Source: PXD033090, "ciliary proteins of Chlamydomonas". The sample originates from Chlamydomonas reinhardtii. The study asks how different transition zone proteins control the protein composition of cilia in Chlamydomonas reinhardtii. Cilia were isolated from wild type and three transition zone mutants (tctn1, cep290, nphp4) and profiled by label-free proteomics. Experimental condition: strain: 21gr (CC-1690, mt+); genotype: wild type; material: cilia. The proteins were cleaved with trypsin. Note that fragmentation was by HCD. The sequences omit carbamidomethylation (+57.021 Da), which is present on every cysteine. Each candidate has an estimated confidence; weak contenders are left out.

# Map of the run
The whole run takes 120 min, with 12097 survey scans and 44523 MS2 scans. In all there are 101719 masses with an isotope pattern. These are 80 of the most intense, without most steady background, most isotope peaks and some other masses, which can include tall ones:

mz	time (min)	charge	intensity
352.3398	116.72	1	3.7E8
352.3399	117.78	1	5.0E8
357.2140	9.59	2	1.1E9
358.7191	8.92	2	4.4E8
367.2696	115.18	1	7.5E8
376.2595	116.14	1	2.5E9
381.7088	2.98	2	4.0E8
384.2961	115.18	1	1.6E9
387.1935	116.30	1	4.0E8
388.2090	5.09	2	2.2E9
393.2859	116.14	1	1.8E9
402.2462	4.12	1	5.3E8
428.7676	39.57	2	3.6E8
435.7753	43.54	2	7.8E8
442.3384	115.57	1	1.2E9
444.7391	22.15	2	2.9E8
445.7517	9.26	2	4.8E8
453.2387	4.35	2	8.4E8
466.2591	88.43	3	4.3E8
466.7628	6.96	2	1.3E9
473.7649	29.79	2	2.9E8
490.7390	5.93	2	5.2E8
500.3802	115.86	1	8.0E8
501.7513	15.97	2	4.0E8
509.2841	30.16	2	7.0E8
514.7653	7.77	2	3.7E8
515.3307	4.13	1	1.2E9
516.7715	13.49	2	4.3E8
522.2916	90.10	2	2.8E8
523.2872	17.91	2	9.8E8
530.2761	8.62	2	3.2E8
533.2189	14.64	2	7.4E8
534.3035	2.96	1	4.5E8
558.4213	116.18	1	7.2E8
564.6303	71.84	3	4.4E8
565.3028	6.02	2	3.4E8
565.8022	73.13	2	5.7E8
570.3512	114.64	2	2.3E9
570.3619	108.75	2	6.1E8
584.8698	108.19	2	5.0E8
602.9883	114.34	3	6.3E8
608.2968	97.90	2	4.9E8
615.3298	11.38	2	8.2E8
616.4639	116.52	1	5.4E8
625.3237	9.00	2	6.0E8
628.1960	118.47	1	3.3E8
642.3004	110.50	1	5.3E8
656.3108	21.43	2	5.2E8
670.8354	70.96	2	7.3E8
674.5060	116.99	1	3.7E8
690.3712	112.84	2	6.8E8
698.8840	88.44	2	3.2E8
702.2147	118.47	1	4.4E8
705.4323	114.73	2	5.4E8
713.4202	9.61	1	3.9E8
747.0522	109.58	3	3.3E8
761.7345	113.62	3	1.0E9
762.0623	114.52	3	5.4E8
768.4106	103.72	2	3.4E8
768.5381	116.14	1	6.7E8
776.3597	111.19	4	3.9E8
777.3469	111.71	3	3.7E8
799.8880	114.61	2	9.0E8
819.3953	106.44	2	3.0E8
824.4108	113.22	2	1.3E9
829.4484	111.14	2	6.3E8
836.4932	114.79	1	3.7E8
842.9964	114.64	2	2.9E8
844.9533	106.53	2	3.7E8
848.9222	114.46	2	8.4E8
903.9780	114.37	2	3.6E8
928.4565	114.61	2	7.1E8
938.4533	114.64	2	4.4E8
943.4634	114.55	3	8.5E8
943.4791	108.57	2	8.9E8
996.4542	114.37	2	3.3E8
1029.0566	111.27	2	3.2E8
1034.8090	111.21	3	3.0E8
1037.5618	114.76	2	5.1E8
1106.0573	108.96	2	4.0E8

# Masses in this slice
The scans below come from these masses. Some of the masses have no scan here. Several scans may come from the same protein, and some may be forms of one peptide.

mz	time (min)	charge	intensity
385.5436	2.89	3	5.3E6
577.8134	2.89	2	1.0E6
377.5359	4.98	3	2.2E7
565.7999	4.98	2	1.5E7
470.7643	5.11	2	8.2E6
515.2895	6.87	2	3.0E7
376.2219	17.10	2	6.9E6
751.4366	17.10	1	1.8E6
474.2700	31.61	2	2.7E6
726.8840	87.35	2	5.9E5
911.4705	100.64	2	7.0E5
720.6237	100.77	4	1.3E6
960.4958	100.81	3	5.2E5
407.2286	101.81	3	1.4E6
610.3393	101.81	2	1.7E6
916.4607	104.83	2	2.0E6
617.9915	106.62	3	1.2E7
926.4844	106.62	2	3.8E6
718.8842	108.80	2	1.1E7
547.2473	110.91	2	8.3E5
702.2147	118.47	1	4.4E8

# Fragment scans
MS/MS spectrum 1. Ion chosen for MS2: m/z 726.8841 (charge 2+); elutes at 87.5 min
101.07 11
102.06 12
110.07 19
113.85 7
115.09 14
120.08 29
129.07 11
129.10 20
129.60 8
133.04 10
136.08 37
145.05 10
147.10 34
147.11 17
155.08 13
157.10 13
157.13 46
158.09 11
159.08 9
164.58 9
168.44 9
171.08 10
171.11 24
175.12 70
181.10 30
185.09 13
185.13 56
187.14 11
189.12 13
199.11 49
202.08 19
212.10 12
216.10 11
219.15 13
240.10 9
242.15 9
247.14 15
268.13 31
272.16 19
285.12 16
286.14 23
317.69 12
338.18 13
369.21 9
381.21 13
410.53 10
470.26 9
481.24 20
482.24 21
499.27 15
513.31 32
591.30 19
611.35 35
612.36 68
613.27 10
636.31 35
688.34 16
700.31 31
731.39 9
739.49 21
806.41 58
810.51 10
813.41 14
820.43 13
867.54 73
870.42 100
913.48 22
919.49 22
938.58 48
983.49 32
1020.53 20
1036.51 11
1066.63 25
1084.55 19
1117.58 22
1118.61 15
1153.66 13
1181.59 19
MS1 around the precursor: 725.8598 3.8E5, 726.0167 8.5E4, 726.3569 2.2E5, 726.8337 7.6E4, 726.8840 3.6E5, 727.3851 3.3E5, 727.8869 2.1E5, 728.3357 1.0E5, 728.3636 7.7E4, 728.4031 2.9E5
Hits:
* ALSPTIGLSQM[Oxidation]YR: near certain
Assignments: 175.12 is y1 | 338.18 is y2 | 700.31 is y5 | 870.42 is y7 | 983.49 is y8 | 1084.55 is y9 | 1181.59 is y10 | 591.30 is y10^2 | 185.13 is b2 | 272.16 is b3 | 369.21 is b4 | 470.26 is b5 | 158.09 is y1-NH3 | 636.31 is y5-CH4SO | 806.41 is y7-CH4SO | 919.49 is y8-CH4SO | 157.13 is a2 | 268.13 is int SPT-H2O | 286.14 is int SPT | 101.07 is immonium Q | 136.08 is immonium Y

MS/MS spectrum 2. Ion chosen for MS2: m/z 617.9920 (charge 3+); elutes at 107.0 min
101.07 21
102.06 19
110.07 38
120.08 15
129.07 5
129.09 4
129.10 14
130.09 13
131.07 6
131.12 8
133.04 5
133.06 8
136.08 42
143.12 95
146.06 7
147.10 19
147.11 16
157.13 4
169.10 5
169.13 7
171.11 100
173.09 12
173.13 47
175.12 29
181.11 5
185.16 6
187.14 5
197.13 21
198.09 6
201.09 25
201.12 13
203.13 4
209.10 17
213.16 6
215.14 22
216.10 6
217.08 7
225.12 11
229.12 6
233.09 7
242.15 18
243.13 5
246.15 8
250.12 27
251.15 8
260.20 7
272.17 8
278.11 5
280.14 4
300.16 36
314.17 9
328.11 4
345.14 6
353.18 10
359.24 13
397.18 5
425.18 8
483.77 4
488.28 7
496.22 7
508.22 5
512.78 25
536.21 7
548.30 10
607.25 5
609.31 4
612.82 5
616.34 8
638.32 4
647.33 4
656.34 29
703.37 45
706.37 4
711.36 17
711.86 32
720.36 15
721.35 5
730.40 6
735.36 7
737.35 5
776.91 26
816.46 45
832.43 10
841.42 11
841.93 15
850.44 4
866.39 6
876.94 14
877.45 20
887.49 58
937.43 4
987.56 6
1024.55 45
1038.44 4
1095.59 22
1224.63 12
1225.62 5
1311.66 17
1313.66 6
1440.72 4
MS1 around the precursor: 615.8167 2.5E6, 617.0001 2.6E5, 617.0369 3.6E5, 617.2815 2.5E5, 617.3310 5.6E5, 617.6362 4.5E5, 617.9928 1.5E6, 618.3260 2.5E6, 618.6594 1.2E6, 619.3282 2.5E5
Hits:
* VAELQSEAHALSQELAR: near certain
Assignments: 175.12 is y1 | 246.15 is y2 | 359.24 is y3 | 488.28 is y4 | 616.34 is y5 | 703.37 is y6 | 816.46 is y7 | 887.49 is y8 | 1024.55 is y9 | 512.78 is y9^2 | 1095.59 is y10 | 548.30 is y10^2 | 1224.63 is y11 | 612.82 is y11^2 | 1311.66 is y12 | 656.34 is y12^2 | 720.36 is y13^2 | 776.91 is y14^2 | 876.94 is y16^2 | 171.11 is b2 | 300.16 is b3 | 647.33 is y12-H2O^2 | 711.36 is y13-H2O^2 | 711.86 is y13-NH3^2 | 832.43 is y15-H2O^2 | 143.12 is a2 | 173.09 is int AE-CO | 173.13 is int LS-CO | 181.11 is int AH-CO | 198.09 is int QS-H2O | 201.09 is int AE | 201.12 is int LS | 209.10 is int AH | 215.14 is int EL-CO | 216.10 is int QS | 217.08 is int SE | 225.12 is int EL-H2O | 242.15 is int LQ | 243.13 is int EL | 280.14 is int AHA | 314.17 is int AEL | 345.14 is int QSE | 425.18 is int SEAH | 101.07 is immonium Q | 102.06 is immonium E | 110.07 is immonium H | 877.45 is y16^2 iso1

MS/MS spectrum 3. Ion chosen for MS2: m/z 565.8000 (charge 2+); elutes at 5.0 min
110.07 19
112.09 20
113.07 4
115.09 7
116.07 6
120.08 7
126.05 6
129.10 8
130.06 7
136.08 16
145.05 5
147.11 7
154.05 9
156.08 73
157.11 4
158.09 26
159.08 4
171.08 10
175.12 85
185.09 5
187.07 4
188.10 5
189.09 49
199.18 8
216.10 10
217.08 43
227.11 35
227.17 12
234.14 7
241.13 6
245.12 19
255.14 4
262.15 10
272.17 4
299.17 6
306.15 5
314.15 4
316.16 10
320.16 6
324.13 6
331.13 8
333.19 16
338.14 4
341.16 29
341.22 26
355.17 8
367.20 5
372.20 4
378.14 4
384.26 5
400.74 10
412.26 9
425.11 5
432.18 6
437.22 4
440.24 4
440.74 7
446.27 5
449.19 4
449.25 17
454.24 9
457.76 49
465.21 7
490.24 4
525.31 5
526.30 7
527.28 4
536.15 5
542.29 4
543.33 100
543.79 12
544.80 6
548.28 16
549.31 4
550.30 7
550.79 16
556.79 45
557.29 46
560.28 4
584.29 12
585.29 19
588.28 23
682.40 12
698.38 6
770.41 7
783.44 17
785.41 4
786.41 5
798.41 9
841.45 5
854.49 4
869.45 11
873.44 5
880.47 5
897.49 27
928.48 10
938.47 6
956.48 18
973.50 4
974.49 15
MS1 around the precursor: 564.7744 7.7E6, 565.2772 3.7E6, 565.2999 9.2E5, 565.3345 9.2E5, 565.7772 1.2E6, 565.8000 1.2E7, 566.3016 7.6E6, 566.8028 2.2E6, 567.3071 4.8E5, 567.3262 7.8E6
Hits:
* SENTRPIASR: near certain
Assignments: 175.12 is y1 | 262.15 is y2 | 333.19 is y3 | 446.27 is y4 | 543.33 is y5 | 272.17 is y5^2 | 400.74 is y7^2 | 457.76 is y8^2 | 217.08 is b2 | 331.13 is b3 | 432.18 is b4 | 588.28 is b5 | 798.41 is b7 | 869.45 is b8 | 956.48 is b9 | 157.11 is y1-H2O | 158.09 is y1-NH3 | 245.12 is y2-NH3 | 316.16 is y3-NH3 | 525.31 is y5-H2O | 526.30 is y5-NH3 | 682.40 is y6-NH3 | 783.44 is y7-NH3 | 897.49 is y8-NH3 | 449.25 is y8-NH3^2 | 938.47 is b9-H2O | 189.09 is a2 | 560.28 is a5 | 841.45 is a8 | 928.48 is a9 | 556.79 is prec-H2O^2 | 557.29 is prec-NH3^2 | 159.08 is int AS | 188.10 is int NT-CO | 216.10 is int NT | 372.20 is int NTR | 112.09 is immonium R-NH3

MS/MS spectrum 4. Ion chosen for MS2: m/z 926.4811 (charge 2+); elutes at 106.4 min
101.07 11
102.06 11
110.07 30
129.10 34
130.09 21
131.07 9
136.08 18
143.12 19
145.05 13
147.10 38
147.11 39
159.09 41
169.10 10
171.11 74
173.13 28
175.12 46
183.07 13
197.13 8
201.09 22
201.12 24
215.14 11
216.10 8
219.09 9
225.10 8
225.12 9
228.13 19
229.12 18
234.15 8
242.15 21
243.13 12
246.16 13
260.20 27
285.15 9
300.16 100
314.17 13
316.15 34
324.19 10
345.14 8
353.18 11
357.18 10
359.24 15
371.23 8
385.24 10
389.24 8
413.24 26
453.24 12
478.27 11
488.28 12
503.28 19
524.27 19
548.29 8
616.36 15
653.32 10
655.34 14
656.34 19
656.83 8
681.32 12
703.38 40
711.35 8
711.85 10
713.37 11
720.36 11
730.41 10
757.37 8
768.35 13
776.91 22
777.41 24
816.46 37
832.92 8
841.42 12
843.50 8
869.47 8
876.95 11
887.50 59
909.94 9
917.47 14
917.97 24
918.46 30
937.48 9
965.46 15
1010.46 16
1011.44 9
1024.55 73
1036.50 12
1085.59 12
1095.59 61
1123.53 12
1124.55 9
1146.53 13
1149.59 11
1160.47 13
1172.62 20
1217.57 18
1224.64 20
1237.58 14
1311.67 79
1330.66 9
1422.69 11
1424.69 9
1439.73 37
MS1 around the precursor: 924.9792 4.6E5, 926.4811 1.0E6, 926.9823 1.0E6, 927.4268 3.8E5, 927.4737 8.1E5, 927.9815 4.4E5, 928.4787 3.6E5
Same neutral mass as scan 2, in a different charge state. Recurring here: scan 2's y9, y10, y11, y12, y12^2, y13^2, y14^2 and y16^2.
Hits:
* VAELQSEAHALSQELAR: near certain
Assignments: 175.12 is y1 | 246.16 is y2 | 359.24 is y3 | 488.28 is y4 | 703.38 is y6 | 816.46 is y7 | 887.50 is y8 | 1024.55 is y9 | 1095.59 is y10 | 1224.64 is y11 | 1311.67 is y12 | 656.34 is y12^2 | 1439.73 is y13 | 720.36 is y13^2 | 776.91 is y14^2 | 841.42 is y15^2 | 876.95 is y16^2 | 171.11 is b2 | 300.16 is b3 | 413.24 is b4 | 757.37 is b7 | 965.46 is b9 | 1036.50 is b10 | 1149.59 is b11 | 869.47 is y8-H2O | 1422.69 is y13-NH3 | 711.35 is y13-H2O^2 | 711.85 is y13-NH3^2 | 832.92 is y15-NH3^2 | 524.27 is b5-NH3 | 143.12 is a2 | 385.24 is a4 | 937.48 is a9 | 917.47 is prec-H2O^2 | 917.97 is prec-NH3^2 | 173.13 is int LS-CO | 201.09 is int AE | 201.12 is int LS | 215.14 is int EL-CO | 216.10 is int QS | 225.12 is int EL-H2O | 242.15 is int LQ | 243.13 is int EL | 314.17 is int AEL | 345.14 is int QSE | 101.07 is immonium Q | 102.06 is immonium E | 110.07 is immonium H | 777.41 is y14^2 iso1 | 918.46 is prec-NH3^2 iso1

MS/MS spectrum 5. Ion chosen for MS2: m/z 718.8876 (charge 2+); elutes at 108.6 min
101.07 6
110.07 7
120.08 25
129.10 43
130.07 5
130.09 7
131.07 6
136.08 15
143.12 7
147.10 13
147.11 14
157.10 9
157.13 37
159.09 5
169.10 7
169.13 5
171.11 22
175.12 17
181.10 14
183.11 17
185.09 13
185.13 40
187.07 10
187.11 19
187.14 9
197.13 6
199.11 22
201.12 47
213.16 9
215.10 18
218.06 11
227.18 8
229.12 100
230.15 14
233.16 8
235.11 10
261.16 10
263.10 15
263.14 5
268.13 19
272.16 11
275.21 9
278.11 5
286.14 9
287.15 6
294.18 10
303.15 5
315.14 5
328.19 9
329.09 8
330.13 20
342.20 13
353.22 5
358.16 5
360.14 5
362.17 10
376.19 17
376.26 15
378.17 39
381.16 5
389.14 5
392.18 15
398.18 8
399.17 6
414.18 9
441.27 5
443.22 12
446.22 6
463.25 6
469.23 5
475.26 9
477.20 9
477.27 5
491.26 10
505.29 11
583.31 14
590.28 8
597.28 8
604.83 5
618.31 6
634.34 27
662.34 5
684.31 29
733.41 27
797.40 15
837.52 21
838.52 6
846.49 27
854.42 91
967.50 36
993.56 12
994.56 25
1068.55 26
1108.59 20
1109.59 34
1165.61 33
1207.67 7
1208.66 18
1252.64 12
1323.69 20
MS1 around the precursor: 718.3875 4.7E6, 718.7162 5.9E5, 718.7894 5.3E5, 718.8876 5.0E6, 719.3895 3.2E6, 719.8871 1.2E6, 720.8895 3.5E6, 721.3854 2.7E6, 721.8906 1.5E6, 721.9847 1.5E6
Against scan 1, the neutral mass is about 15.99 Da lighter. Recurring here: scan 1's b2, b3 and y1. Moved by the same mass: scan 1's y5 to 684.31, y7 to 854.42, y8 to 967.50, y9 to 1068.55, y10 to 1165.61.
Hits:
* ALSPTIGLSQMYR: very likely
Assignments: 175.12 is y1 | 469.23 is y3 | 597.28 is y4 | 684.31 is y5 | 797.40 is y6 | 854.42 is y7 | 967.50 is y8 | 1068.55 is y9 | 1165.61 is y10 | 583.31 is y10^2 | 1252.64 is y11 | 185.13 is b2 | 272.16 is b3 | 475.26 is y8-H2O^2 | 618.31 is y11-NH3^2 | 157.13 is a2 | 268.13 is int SPT-H2O | 286.14 is int SPT | 101.07 is immonium Q | 136.08 is immonium Y

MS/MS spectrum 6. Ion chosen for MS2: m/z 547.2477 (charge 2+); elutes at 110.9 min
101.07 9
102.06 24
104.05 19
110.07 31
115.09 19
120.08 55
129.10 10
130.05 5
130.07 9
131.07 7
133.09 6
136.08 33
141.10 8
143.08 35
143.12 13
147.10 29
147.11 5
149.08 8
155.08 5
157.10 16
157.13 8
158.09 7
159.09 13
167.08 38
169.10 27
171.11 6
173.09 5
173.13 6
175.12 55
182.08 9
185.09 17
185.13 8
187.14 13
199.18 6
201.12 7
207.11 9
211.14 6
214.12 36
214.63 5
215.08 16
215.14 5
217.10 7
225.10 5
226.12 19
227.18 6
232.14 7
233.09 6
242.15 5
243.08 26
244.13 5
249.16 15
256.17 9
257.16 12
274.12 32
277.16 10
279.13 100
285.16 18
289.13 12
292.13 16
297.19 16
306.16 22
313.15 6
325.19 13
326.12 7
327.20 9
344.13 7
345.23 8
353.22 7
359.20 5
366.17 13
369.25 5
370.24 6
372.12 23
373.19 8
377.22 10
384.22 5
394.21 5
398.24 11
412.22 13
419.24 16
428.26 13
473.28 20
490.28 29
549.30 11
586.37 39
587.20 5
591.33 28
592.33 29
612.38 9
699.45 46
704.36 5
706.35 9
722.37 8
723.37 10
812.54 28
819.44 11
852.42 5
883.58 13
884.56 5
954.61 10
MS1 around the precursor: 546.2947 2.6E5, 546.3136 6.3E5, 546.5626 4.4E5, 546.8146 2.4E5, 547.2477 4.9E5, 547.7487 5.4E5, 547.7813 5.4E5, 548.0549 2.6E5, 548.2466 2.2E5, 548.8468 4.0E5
Hits:
* [Gln->pyro-Glu]-QMEMTAIMR: near certain
Assignments: 175.12 is y1 | 306.16 is y2 | 419.24 is y3 | 490.28 is y4 | 591.33 is y5 | 722.37 is y6 | 243.08 is b2 | 372.12 is b3 | 158.09 is y1-NH3 | 289.13 is y2-NH3 | 704.36 is y6-H2O | 215.08 is a2 | 344.13 is a3 | 101.07 is immonium Q | 102.06 is immonium E | 104.05 is immonium M

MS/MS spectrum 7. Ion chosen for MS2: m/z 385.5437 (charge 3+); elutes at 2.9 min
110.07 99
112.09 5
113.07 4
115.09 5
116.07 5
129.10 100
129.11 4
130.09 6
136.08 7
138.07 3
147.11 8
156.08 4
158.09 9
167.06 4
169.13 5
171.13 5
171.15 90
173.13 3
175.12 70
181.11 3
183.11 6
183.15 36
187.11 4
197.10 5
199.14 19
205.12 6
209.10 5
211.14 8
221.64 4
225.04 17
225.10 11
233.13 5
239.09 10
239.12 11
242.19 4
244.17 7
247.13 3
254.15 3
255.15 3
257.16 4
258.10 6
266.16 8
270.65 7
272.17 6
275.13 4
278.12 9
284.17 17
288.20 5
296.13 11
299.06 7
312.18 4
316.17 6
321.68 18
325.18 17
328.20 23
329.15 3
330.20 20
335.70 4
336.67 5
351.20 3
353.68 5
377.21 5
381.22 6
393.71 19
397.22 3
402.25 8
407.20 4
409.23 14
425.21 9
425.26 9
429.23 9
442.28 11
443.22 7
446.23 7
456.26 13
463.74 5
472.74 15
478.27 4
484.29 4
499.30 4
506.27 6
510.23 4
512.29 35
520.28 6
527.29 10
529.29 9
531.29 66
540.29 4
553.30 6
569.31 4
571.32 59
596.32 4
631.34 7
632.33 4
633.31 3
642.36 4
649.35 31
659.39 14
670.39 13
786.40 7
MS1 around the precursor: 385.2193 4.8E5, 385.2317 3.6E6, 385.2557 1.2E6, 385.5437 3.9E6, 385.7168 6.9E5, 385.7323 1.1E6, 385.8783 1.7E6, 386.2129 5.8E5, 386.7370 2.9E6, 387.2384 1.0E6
Hits:
* PLSAHHSHIR: near certain
Assignments: 175.12 is y1 | 288.20 is y2 | 425.26 is y3 | 512.29 is y4 | 649.35 is y5 | 325.18 is y5^2 | 786.40 is y6 | 393.71 is y6^2 | 429.23 is y7^2 | 472.74 is y8^2 | 529.29 is y9^2 | 211.14 is b2 | 506.27 is b5 | 158.09 is y1-NH3 | 631.34 is y5-H2O | 632.33 is y5-NH3 | 316.17 is y5-H2O^2 | 463.74 is y8-H2O^2 | 520.28 is y9-H2O^2 | 351.20 is b4-H2O | 425.21 is b8-H2O^2 | 183.15 is a2 | 478.27 is a5 | 278.12 is int SAH-H2O | 296.13 is int SAH | 110.07 is immonium H | 112.09 is immonium R-NH3 | 129.11 is immonium R

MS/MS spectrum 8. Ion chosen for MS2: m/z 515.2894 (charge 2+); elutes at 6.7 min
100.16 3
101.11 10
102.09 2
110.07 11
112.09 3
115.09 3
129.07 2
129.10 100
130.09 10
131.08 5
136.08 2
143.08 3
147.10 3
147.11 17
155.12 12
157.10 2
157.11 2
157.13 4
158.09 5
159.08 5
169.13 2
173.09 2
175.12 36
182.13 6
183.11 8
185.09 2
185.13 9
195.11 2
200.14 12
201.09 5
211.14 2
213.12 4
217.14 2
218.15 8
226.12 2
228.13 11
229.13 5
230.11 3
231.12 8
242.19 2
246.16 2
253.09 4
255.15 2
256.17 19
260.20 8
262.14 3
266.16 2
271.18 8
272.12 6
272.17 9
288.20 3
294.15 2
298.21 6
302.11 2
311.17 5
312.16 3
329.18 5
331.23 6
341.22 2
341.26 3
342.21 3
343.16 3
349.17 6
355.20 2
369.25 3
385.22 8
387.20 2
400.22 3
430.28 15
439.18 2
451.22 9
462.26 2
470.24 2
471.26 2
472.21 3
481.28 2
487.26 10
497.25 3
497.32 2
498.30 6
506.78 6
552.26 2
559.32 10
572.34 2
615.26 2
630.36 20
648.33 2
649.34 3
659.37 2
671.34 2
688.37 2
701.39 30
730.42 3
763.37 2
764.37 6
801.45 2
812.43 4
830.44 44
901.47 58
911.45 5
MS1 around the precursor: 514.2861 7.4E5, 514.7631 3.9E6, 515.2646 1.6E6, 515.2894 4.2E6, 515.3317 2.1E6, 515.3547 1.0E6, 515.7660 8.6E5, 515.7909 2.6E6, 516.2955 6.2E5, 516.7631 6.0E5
Hits:
* KAEAAEALAR: near certain
Assignments: 175.12 is y1 | 246.16 is y2 | 430.28 is y4 | 559.32 is y5 | 630.36 is y6 | 701.39 is y7 | 830.44 is y8 | 901.47 is y9 | 200.14 is b2 | 329.18 is b3 | 400.22 is b4 | 471.26 is b5 | 671.34 is b7 | 157.11 is y1-H2O | 158.09 is y1-NH3 | 229.13 is y2-NH3 | 342.21 is y3-NH3 | 812.43 is y8-H2O | 182.13 is b2-H2O | 183.11 is b2-NH3 | 311.17 is b3-H2O | 312.16 is b3-NH3 | 101.11 is a1 | 506.78 is prec-NH3^2 | 115.09 is int AA-CO | 143.08 is int AA | 157.13 is int AL-CO | 173.09 is int AE-CO | 185.13 is int AL | 201.09 is int AE | 256.17 is int ALA | 272.12 is int AEA | 343.16 is int AEAA | 112.09 is immonium R-NH3

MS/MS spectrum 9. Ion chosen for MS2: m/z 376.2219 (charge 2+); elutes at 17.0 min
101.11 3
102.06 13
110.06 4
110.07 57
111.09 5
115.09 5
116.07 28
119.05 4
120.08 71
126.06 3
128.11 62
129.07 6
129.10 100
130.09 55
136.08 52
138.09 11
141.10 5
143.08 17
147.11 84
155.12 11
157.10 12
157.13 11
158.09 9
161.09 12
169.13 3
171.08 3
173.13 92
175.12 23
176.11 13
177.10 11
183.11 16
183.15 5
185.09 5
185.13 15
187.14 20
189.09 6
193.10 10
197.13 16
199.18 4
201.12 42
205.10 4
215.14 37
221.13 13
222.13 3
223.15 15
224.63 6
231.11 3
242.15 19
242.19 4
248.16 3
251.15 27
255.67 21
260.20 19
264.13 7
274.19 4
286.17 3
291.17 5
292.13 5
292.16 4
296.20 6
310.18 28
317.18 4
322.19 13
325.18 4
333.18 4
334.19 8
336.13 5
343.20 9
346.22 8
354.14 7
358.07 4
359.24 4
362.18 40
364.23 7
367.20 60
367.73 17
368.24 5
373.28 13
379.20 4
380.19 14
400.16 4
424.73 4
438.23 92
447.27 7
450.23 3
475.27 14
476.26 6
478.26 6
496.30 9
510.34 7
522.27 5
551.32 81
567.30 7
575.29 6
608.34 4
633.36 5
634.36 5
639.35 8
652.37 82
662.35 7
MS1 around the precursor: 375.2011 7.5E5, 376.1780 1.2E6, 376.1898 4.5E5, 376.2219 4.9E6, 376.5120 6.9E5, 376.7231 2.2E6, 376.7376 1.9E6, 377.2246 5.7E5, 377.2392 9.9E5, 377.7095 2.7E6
Hits:
* VTLAGYK: near certain
Assignments: 147.11 is y1 | 310.18 is y2 | 367.20 is y3 | 438.23 is y4 | 551.32 is y5 | 652.37 is y6 | 201.12 is b2 | 129.10 is y1-H2O | 130.09 is y1-NH3 | 292.16 is y2-H2O | 634.36 is y6-H2O | 183.11 is b2-H2O | 296.20 is b3-H2O | 173.13 is a2 | 242.15 is int LAG | 286.17 is int TLA | 292.13 is int AGY | 343.20 is int TLAG | 101.11 is immonium K | 136.08 is immonium Y

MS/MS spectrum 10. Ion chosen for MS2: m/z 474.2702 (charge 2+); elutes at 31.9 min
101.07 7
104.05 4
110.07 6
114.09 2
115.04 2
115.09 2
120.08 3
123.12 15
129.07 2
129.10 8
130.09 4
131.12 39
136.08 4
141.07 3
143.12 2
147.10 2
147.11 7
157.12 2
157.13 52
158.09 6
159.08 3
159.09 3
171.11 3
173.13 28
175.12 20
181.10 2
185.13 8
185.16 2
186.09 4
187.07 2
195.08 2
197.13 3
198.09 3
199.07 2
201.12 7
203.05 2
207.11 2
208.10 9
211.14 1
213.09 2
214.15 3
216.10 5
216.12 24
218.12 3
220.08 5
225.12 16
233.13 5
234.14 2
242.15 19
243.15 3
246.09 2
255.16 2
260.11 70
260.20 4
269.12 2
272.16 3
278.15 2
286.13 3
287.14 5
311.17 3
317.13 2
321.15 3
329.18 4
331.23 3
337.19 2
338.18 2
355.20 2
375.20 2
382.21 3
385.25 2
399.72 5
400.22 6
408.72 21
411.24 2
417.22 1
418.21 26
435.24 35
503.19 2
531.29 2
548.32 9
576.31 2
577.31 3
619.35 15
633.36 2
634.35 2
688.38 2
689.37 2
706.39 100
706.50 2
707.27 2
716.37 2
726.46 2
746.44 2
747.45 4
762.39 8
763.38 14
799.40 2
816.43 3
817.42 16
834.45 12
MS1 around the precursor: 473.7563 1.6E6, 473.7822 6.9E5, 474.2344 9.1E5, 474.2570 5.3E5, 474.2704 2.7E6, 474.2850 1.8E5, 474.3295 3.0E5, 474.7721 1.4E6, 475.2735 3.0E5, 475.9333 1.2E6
Hits:
* IQSALPYR: near certain
Assignments: 175.12 is y1 | 338.18 is y2 | 435.24 is y3 | 548.32 is y4 | 619.35 is y5 | 706.39 is y6 | 834.45 is y7 | 242.15 is b2 | 329.18 is b3 | 400.22 is b4 | 158.09 is y1-NH3 | 321.15 is y2-NH3 | 417.22 is y3-H2O | 418.21 is y3-NH3 | 531.29 is y4-NH3 | 688.38 is y6-H2O | 689.37 is y6-NH3 | 816.43 is y7-H2O | 817.42 is y7-NH3 | 408.72 is y7-H2O^2 | 225.12 is b2-NH3 | 311.17 is b3-H2O | 382.21 is b4-H2O | 214.15 is a2 | 141.07 is int SA-H2O | 157.13 is int AL-CO | 159.08 is int SA | 185.13 is int AL | 198.09 is int QS-H2O | 211.14 is int LP | 216.10 is int QS | 269.12 is int QSA-H2O | 272.16 is int SAL | 287.14 is int QSA | 101.07 is immonium Q | 136.08 is immonium Y

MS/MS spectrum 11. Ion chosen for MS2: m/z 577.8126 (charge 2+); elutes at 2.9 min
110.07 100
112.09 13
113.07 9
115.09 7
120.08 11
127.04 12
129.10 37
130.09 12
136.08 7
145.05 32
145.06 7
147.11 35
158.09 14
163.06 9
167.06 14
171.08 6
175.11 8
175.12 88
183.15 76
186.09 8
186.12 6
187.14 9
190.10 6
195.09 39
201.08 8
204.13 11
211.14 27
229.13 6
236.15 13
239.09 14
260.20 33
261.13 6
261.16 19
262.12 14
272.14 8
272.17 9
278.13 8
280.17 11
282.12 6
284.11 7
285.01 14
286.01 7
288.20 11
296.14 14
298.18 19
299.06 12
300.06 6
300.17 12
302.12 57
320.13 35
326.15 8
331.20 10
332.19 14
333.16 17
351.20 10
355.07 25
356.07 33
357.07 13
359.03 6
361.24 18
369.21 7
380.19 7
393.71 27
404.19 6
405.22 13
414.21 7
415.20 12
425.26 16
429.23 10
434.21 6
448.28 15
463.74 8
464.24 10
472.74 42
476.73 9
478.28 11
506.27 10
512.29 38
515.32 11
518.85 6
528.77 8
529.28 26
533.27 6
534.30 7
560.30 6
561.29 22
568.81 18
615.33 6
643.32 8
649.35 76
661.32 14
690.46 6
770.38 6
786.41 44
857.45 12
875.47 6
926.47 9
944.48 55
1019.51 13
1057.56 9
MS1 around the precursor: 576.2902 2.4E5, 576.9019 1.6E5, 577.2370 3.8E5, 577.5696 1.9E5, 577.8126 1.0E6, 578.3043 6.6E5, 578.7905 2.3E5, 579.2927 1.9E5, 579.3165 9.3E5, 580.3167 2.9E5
Same neutral mass as scan 7, at another charge and at about the same time. The peaks in common include that scan's y3, y4, y5, y6, y6^2, y7^2, y8^2 and y9^2.
Hits:
* PLSAHHSHIR: near certain
Assignments: 175.12 is y1 | 288.20 is y2 | 425.26 is y3 | 512.29 is y4 | 649.35 is y5 | 786.41 is y6 | 393.71 is y6^2 | 857.45 is y7 | 429.23 is y7^2 | 944.48 is y8 | 472.74 is y8^2 | 1057.56 is y9 | 529.28 is y9^2 | 211.14 is b2 | 298.18 is b3 | 369.21 is b4 | 506.27 is b5 | 434.21 is b8^2 | 158.09 is y1-NH3 | 926.47 is y8-H2O | 463.74 is y8-H2O^2 | 280.17 is b3-H2O | 351.20 is b4-H2O | 183.15 is a2 | 478.28 is a5 | 568.81 is prec-H2O^2 | 278.13 is int SAH-H2O | 296.14 is int SAH | 110.07 is immonium H | 112.09 is immonium R-NH3

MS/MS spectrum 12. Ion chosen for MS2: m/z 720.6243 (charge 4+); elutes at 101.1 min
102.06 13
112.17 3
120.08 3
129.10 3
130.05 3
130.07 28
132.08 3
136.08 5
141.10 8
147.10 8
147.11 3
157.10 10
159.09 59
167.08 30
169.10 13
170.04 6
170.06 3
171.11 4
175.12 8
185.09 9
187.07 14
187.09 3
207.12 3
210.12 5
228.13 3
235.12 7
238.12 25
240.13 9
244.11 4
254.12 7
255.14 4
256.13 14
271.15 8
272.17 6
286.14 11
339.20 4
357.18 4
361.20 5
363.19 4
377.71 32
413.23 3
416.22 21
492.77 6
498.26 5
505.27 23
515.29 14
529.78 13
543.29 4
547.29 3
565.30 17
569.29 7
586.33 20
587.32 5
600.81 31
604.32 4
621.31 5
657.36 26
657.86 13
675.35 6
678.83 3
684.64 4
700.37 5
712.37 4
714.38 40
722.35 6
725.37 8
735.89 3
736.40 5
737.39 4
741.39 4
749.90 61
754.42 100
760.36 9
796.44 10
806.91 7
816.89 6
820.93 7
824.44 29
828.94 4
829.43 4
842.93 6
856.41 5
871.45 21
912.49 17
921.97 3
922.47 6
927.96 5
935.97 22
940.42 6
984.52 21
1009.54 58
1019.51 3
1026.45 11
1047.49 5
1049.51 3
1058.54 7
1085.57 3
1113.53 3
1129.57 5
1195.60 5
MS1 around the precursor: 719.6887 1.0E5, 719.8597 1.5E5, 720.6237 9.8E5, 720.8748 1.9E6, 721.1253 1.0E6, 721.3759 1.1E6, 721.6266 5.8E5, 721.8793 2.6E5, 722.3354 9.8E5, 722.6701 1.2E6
Hits:
* NRPGTAGAVPHAALNAWGEPSAPAAVGSPR: near certain
Assignments: 175.12 is y1 | 272.17 is y2 | 416.22 is y4 | 515.29 is y5 | 586.33 is y6 | 657.36 is y7 | 754.42 is y8 | 377.71 is y8^2 | 413.23 is y9^2 | 912.49 is y10 | 1009.54 is y11 | 505.27 is y11^2 | 1195.60 is y13 | 922.47 is y29^3 | 271.15 is b2 | 725.37 is b8 | 363.19 is b8^2 | 824.44 is b9 | 1058.54 is b11 | 529.78 is b11^2 | 565.30 is b12^2 | 600.81 is b13^2 | 714.38 is b15^2 | 749.90 is b16^2 | 842.93 is b17^2 | 871.45 is b18^2 | 935.97 is b19^2 | 255.14 is y2-NH3 | 737.39 is y8-NH3 | 254.12 is b2-NH3 | 741.39 is b16-NH3^2 | 1019.51 is b21-NH3^2 | 796.44 is a9 | 129.10 is int VG-CO | 141.10 is int AP-CO | 157.10 is int VG | 167.08 is int PS-H2O | 169.10 is int AP | 171.11 is int AV | 185.09 is int PS | 187.07 is int GE | 207.12 is int PH-CO | 228.13 is int LN | 235.12 is int PH | 238.12 is int PGT-H2O | 240.13 is int APA | 244.11 is int WG | 256.13 is int PGT | 339.20 is int PAAV | 604.32 is int PHAALN | 102.06 is immonium E | 159.09 is immonium W

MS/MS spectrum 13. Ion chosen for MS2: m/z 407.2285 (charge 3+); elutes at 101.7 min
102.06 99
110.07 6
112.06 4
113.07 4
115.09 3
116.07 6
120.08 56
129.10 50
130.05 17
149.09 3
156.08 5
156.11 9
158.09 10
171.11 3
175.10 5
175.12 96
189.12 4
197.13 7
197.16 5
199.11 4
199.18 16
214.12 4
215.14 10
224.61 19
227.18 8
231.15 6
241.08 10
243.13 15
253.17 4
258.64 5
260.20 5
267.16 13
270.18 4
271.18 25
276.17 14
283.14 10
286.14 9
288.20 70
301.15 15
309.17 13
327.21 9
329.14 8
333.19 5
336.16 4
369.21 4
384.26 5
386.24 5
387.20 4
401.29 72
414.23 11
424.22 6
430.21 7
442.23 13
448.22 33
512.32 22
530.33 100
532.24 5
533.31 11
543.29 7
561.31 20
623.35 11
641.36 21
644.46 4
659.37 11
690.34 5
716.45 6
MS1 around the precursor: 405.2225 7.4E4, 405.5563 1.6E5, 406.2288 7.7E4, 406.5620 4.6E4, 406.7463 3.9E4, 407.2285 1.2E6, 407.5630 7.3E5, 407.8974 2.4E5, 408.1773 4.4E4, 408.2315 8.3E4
Hits:
* FKGDLEELLR: near certain
Assignments: 175.12 is y1 | 288.20 is y2 | 401.29 is y3 | 530.33 is y4 | 659.37 is y5 | 276.17 is b2 | 333.19 is b3 | 448.22 is b4 | 224.61 is b4^2 | 561.31 is b5 | 690.34 is b6 | 158.09 is y1-NH3 | 271.18 is y2-NH3 | 384.26 is y3-NH3 | 512.32 is y4-H2O | 641.36 is y5-H2O | 430.21 is b4-H2O | 543.29 is b5-H2O | 533.31 is a5 | 199.18 is int LL-CO | 215.14 is int LE-CO | 227.18 is int LL | 243.13 is int LE | 286.14 is int GDL | 301.15 is int KGD | 414.23 is int KGDL | 102.06 is immonium E | 120.08 is immonium F

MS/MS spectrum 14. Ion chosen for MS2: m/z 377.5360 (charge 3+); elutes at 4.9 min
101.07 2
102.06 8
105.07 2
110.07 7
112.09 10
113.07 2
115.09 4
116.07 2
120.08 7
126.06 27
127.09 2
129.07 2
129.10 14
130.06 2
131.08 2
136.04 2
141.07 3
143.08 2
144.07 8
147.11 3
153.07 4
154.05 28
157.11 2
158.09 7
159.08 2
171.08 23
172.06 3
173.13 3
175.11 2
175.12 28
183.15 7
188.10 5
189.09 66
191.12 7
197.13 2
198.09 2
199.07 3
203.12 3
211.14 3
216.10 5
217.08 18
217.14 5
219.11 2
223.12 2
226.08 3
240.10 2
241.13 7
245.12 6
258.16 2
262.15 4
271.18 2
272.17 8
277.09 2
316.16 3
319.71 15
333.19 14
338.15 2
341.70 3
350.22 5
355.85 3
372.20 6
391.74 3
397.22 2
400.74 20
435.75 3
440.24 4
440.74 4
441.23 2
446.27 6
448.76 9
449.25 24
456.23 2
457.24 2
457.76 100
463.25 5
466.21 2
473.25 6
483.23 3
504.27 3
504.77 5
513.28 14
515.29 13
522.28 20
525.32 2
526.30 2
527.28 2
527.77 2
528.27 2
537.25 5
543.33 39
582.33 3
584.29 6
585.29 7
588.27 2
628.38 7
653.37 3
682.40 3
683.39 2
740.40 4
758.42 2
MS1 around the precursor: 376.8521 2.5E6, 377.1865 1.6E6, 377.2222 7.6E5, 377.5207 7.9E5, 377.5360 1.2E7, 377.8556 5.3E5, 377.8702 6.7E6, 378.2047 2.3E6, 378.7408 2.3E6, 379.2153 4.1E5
Same neutral mass as scan 3, in a different charge state and at about the same time. The peaks in common include scan 3's y1, y2, y3, y4, y5, y5^2, y7^2 and y8^2.
Hits:
* SENTRPIASR: near certain
Assignments: 175.12 is y1 | 262.15 is y2 | 333.19 is y3 | 446.27 is y4 | 543.33 is y5 | 272.17 is y5^2 | 350.22 is y6^2 | 400.74 is y7^2 | 457.76 is y8^2 | 522.28 is y9^2 | 217.08 is b2 | 588.27 is b5 | 157.11 is y1-H2O | 158.09 is y1-NH3 | 245.12 is y2-NH3 | 316.16 is y3-NH3 | 525.32 is y5-H2O | 526.30 is y5-NH3 | 682.40 is y6-NH3 | 341.70 is y6-NH3^2 | 391.74 is y7-H2O^2 | 448.76 is y8-H2O^2 | 449.25 is y8-NH3^2 | 513.28 is y9-H2O^2 | 199.07 is b2-H2O | 189.09 is a2 | 131.08 is int AS-CO | 141.07 is int AS-H2O | 159.08 is int AS | 183.15 is int PI-CO | 188.10 is int NT-CO | 198.09 is int NT-H2O | 211.14 is int PI | 216.10 is int NT | 258.16 is int TR | 372.20 is int NTR | 102.06 is immonium E | 112.09 is immonium R-NH3

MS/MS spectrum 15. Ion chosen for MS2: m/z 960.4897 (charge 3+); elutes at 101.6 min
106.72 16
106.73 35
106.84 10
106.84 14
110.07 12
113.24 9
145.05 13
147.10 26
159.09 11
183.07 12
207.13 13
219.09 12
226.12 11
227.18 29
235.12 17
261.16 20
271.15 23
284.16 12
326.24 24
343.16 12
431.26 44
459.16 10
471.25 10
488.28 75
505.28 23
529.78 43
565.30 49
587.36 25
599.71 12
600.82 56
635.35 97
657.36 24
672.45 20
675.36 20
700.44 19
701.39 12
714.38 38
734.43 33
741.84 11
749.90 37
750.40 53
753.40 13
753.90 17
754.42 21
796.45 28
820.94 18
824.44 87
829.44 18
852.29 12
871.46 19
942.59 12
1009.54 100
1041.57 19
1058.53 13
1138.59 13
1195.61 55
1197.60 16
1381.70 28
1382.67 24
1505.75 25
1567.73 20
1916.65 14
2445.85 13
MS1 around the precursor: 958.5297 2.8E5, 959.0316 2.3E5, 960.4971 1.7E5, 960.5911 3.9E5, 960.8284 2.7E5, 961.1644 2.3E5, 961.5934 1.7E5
The same neutral mass as scan 12, in a different charge state. The peaks in common include that scan's b15^2, b16^2, b18^2, y7, y8, y11, y11^2 and y13.
Hits:
* NRPGTAGAVPHAALNAWGEPSAPAAVGSPR: very likely
Assignments: 657.36 is y7 | 754.42 is y8 | 1009.54 is y11 | 505.28 is y11^2 | 1138.59 is y12 | 1195.61 is y13 | 1381.70 is y14 | 271.15 is b2 | 824.44 is b9 | 1058.53 is b11 | 529.78 is b11^2 | 565.30 is b12^2 | 600.82 is b13^2 | 714.38 is b15^2 | 749.90 is b16^2 | 871.46 is b18^2 | 207.13 is int PH-CO | 235.12 is int PH | 110.07 is immonium H | 159.09 is immonium W | 750.40 is b16^2 iso1

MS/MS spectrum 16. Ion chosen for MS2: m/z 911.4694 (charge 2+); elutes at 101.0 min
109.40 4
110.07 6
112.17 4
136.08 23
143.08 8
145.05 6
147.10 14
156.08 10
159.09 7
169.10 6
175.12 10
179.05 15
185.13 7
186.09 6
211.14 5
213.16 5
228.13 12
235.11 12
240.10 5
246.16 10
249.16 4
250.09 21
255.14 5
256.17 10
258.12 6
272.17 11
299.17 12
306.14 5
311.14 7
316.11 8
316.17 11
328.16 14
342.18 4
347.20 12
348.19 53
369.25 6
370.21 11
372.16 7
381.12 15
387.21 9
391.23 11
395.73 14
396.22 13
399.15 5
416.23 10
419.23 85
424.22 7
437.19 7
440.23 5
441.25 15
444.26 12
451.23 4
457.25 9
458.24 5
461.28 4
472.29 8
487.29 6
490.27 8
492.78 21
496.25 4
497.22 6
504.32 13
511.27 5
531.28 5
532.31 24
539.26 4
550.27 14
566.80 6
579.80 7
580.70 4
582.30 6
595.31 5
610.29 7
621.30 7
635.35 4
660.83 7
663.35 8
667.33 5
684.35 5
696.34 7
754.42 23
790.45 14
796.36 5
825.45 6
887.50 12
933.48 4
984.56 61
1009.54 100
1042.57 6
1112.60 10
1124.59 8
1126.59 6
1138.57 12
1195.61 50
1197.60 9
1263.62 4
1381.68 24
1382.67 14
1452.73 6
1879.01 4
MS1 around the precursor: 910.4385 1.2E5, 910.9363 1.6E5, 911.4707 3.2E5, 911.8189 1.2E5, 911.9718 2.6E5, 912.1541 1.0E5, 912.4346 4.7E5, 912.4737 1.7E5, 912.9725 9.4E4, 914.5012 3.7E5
Against scan 15, this peptide measures about 1057.52 Da lighter. Recurring here: scan 15's y8, y11, y12, y13 and y14.
Hits:
* AALNAWGEPSAPAAVGSPR: near certain
Assignments: 175.12 is y1 | 272.17 is y2 | 416.23 is y4 | 754.42 is y8 | 825.45 is y9 | 1009.54 is y11 | 1138.57 is y12 | 1195.61 is y13 | 1381.68 is y14 | 1452.73 is y15 | 143.08 is b2 | 256.17 is b3 | 370.21 is b4 | 441.25 is b5 | 684.35 is b7 | 255.14 is y2-NH3 | 342.18 is y3-NH3 | 424.22 is b5-NH3 | 610.29 is b6-NH3 | 796.36 is b8-NH3 | 228.13 is int AVG | 299.17 is int ALN | 372.16 is int NAW | 396.22 is int PAAVG | 159.09 is immonium W

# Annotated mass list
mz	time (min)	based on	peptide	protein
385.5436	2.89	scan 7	PLSAHHSHIR	Uncharacterized protein (A0A2K3DDM6)
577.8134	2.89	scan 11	PLSAHHSHIR	Uncharacterized protein (A0A2K3DDM6)
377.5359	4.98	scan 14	SENTRPIASR	Uncharacterized protein (A0A2K3DDM6)
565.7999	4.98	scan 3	SENTRPIASR	Uncharacterized protein (A0A2K3DDM6)
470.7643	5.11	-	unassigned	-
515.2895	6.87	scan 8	KAEAAEALAR	Uncharacterized protein (A0A2K3DDM6)
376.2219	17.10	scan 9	VTLAGYK	Uncharacterized protein (A0A2K3DDM6)
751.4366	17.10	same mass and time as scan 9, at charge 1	VTLAGYK	Uncharacterized protein (A0A2K3DDM6)
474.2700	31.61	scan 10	IQSALPYR	Uncharacterized protein (A0A2K3DDM6)
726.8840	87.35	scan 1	ALSPTIGLSQM[Oxidation]YR	Uncharacterized protein (A0A2K3DDM6)
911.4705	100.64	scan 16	AALNAWGEPSAPAAVGSPR	Uncharacterized protein (A0A2K3DDM6)
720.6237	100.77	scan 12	NRPGTAGAVPHAALNAWGEPSAPAAVGSPR	Uncharacterized protein (A0A2K3DDM6)
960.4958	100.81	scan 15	NRPGTAGAVPHAALNAWGEPSAPAAVGSPR	Uncharacterized protein (A0A2K3DDM6)
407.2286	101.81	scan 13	FKGDLEELLR	Uncharacterized protein (A0A2K3DDM6)
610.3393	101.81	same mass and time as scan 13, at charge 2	FKGDLEELLR	Uncharacterized protein (A0A2K3DDM6)
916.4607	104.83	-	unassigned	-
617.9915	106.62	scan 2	VAELQSEAHALSQELAR	Uncharacterized protein (A0A2K3DDM6)
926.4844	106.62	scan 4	VAELQSEAHALSQELAR	Uncharacterized protein (A0A2K3DDM6)
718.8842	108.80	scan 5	ALSPTIGLSQMYR	Uncharacterized protein (A0A2K3DDM6)
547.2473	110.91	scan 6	[Gln->pyro-Glu]-QMEMTAIMR	Uncharacterized protein (A0A2K3DDM6)
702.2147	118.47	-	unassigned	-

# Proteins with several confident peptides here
- Scans 1, 2, 3, 4, 5, 6, 7, 8, 9, 10, 11, 12, 13, 14, 15 and 16: 11 peptides of Uncharacterized protein (CHLRE_09g389150v5, A0A2K3DDM6). These scans cover residues 26-35, 58-95, 119-128, 142-148, 185-197, 222-231, 238-263 and 279-288 of its 1287 residues.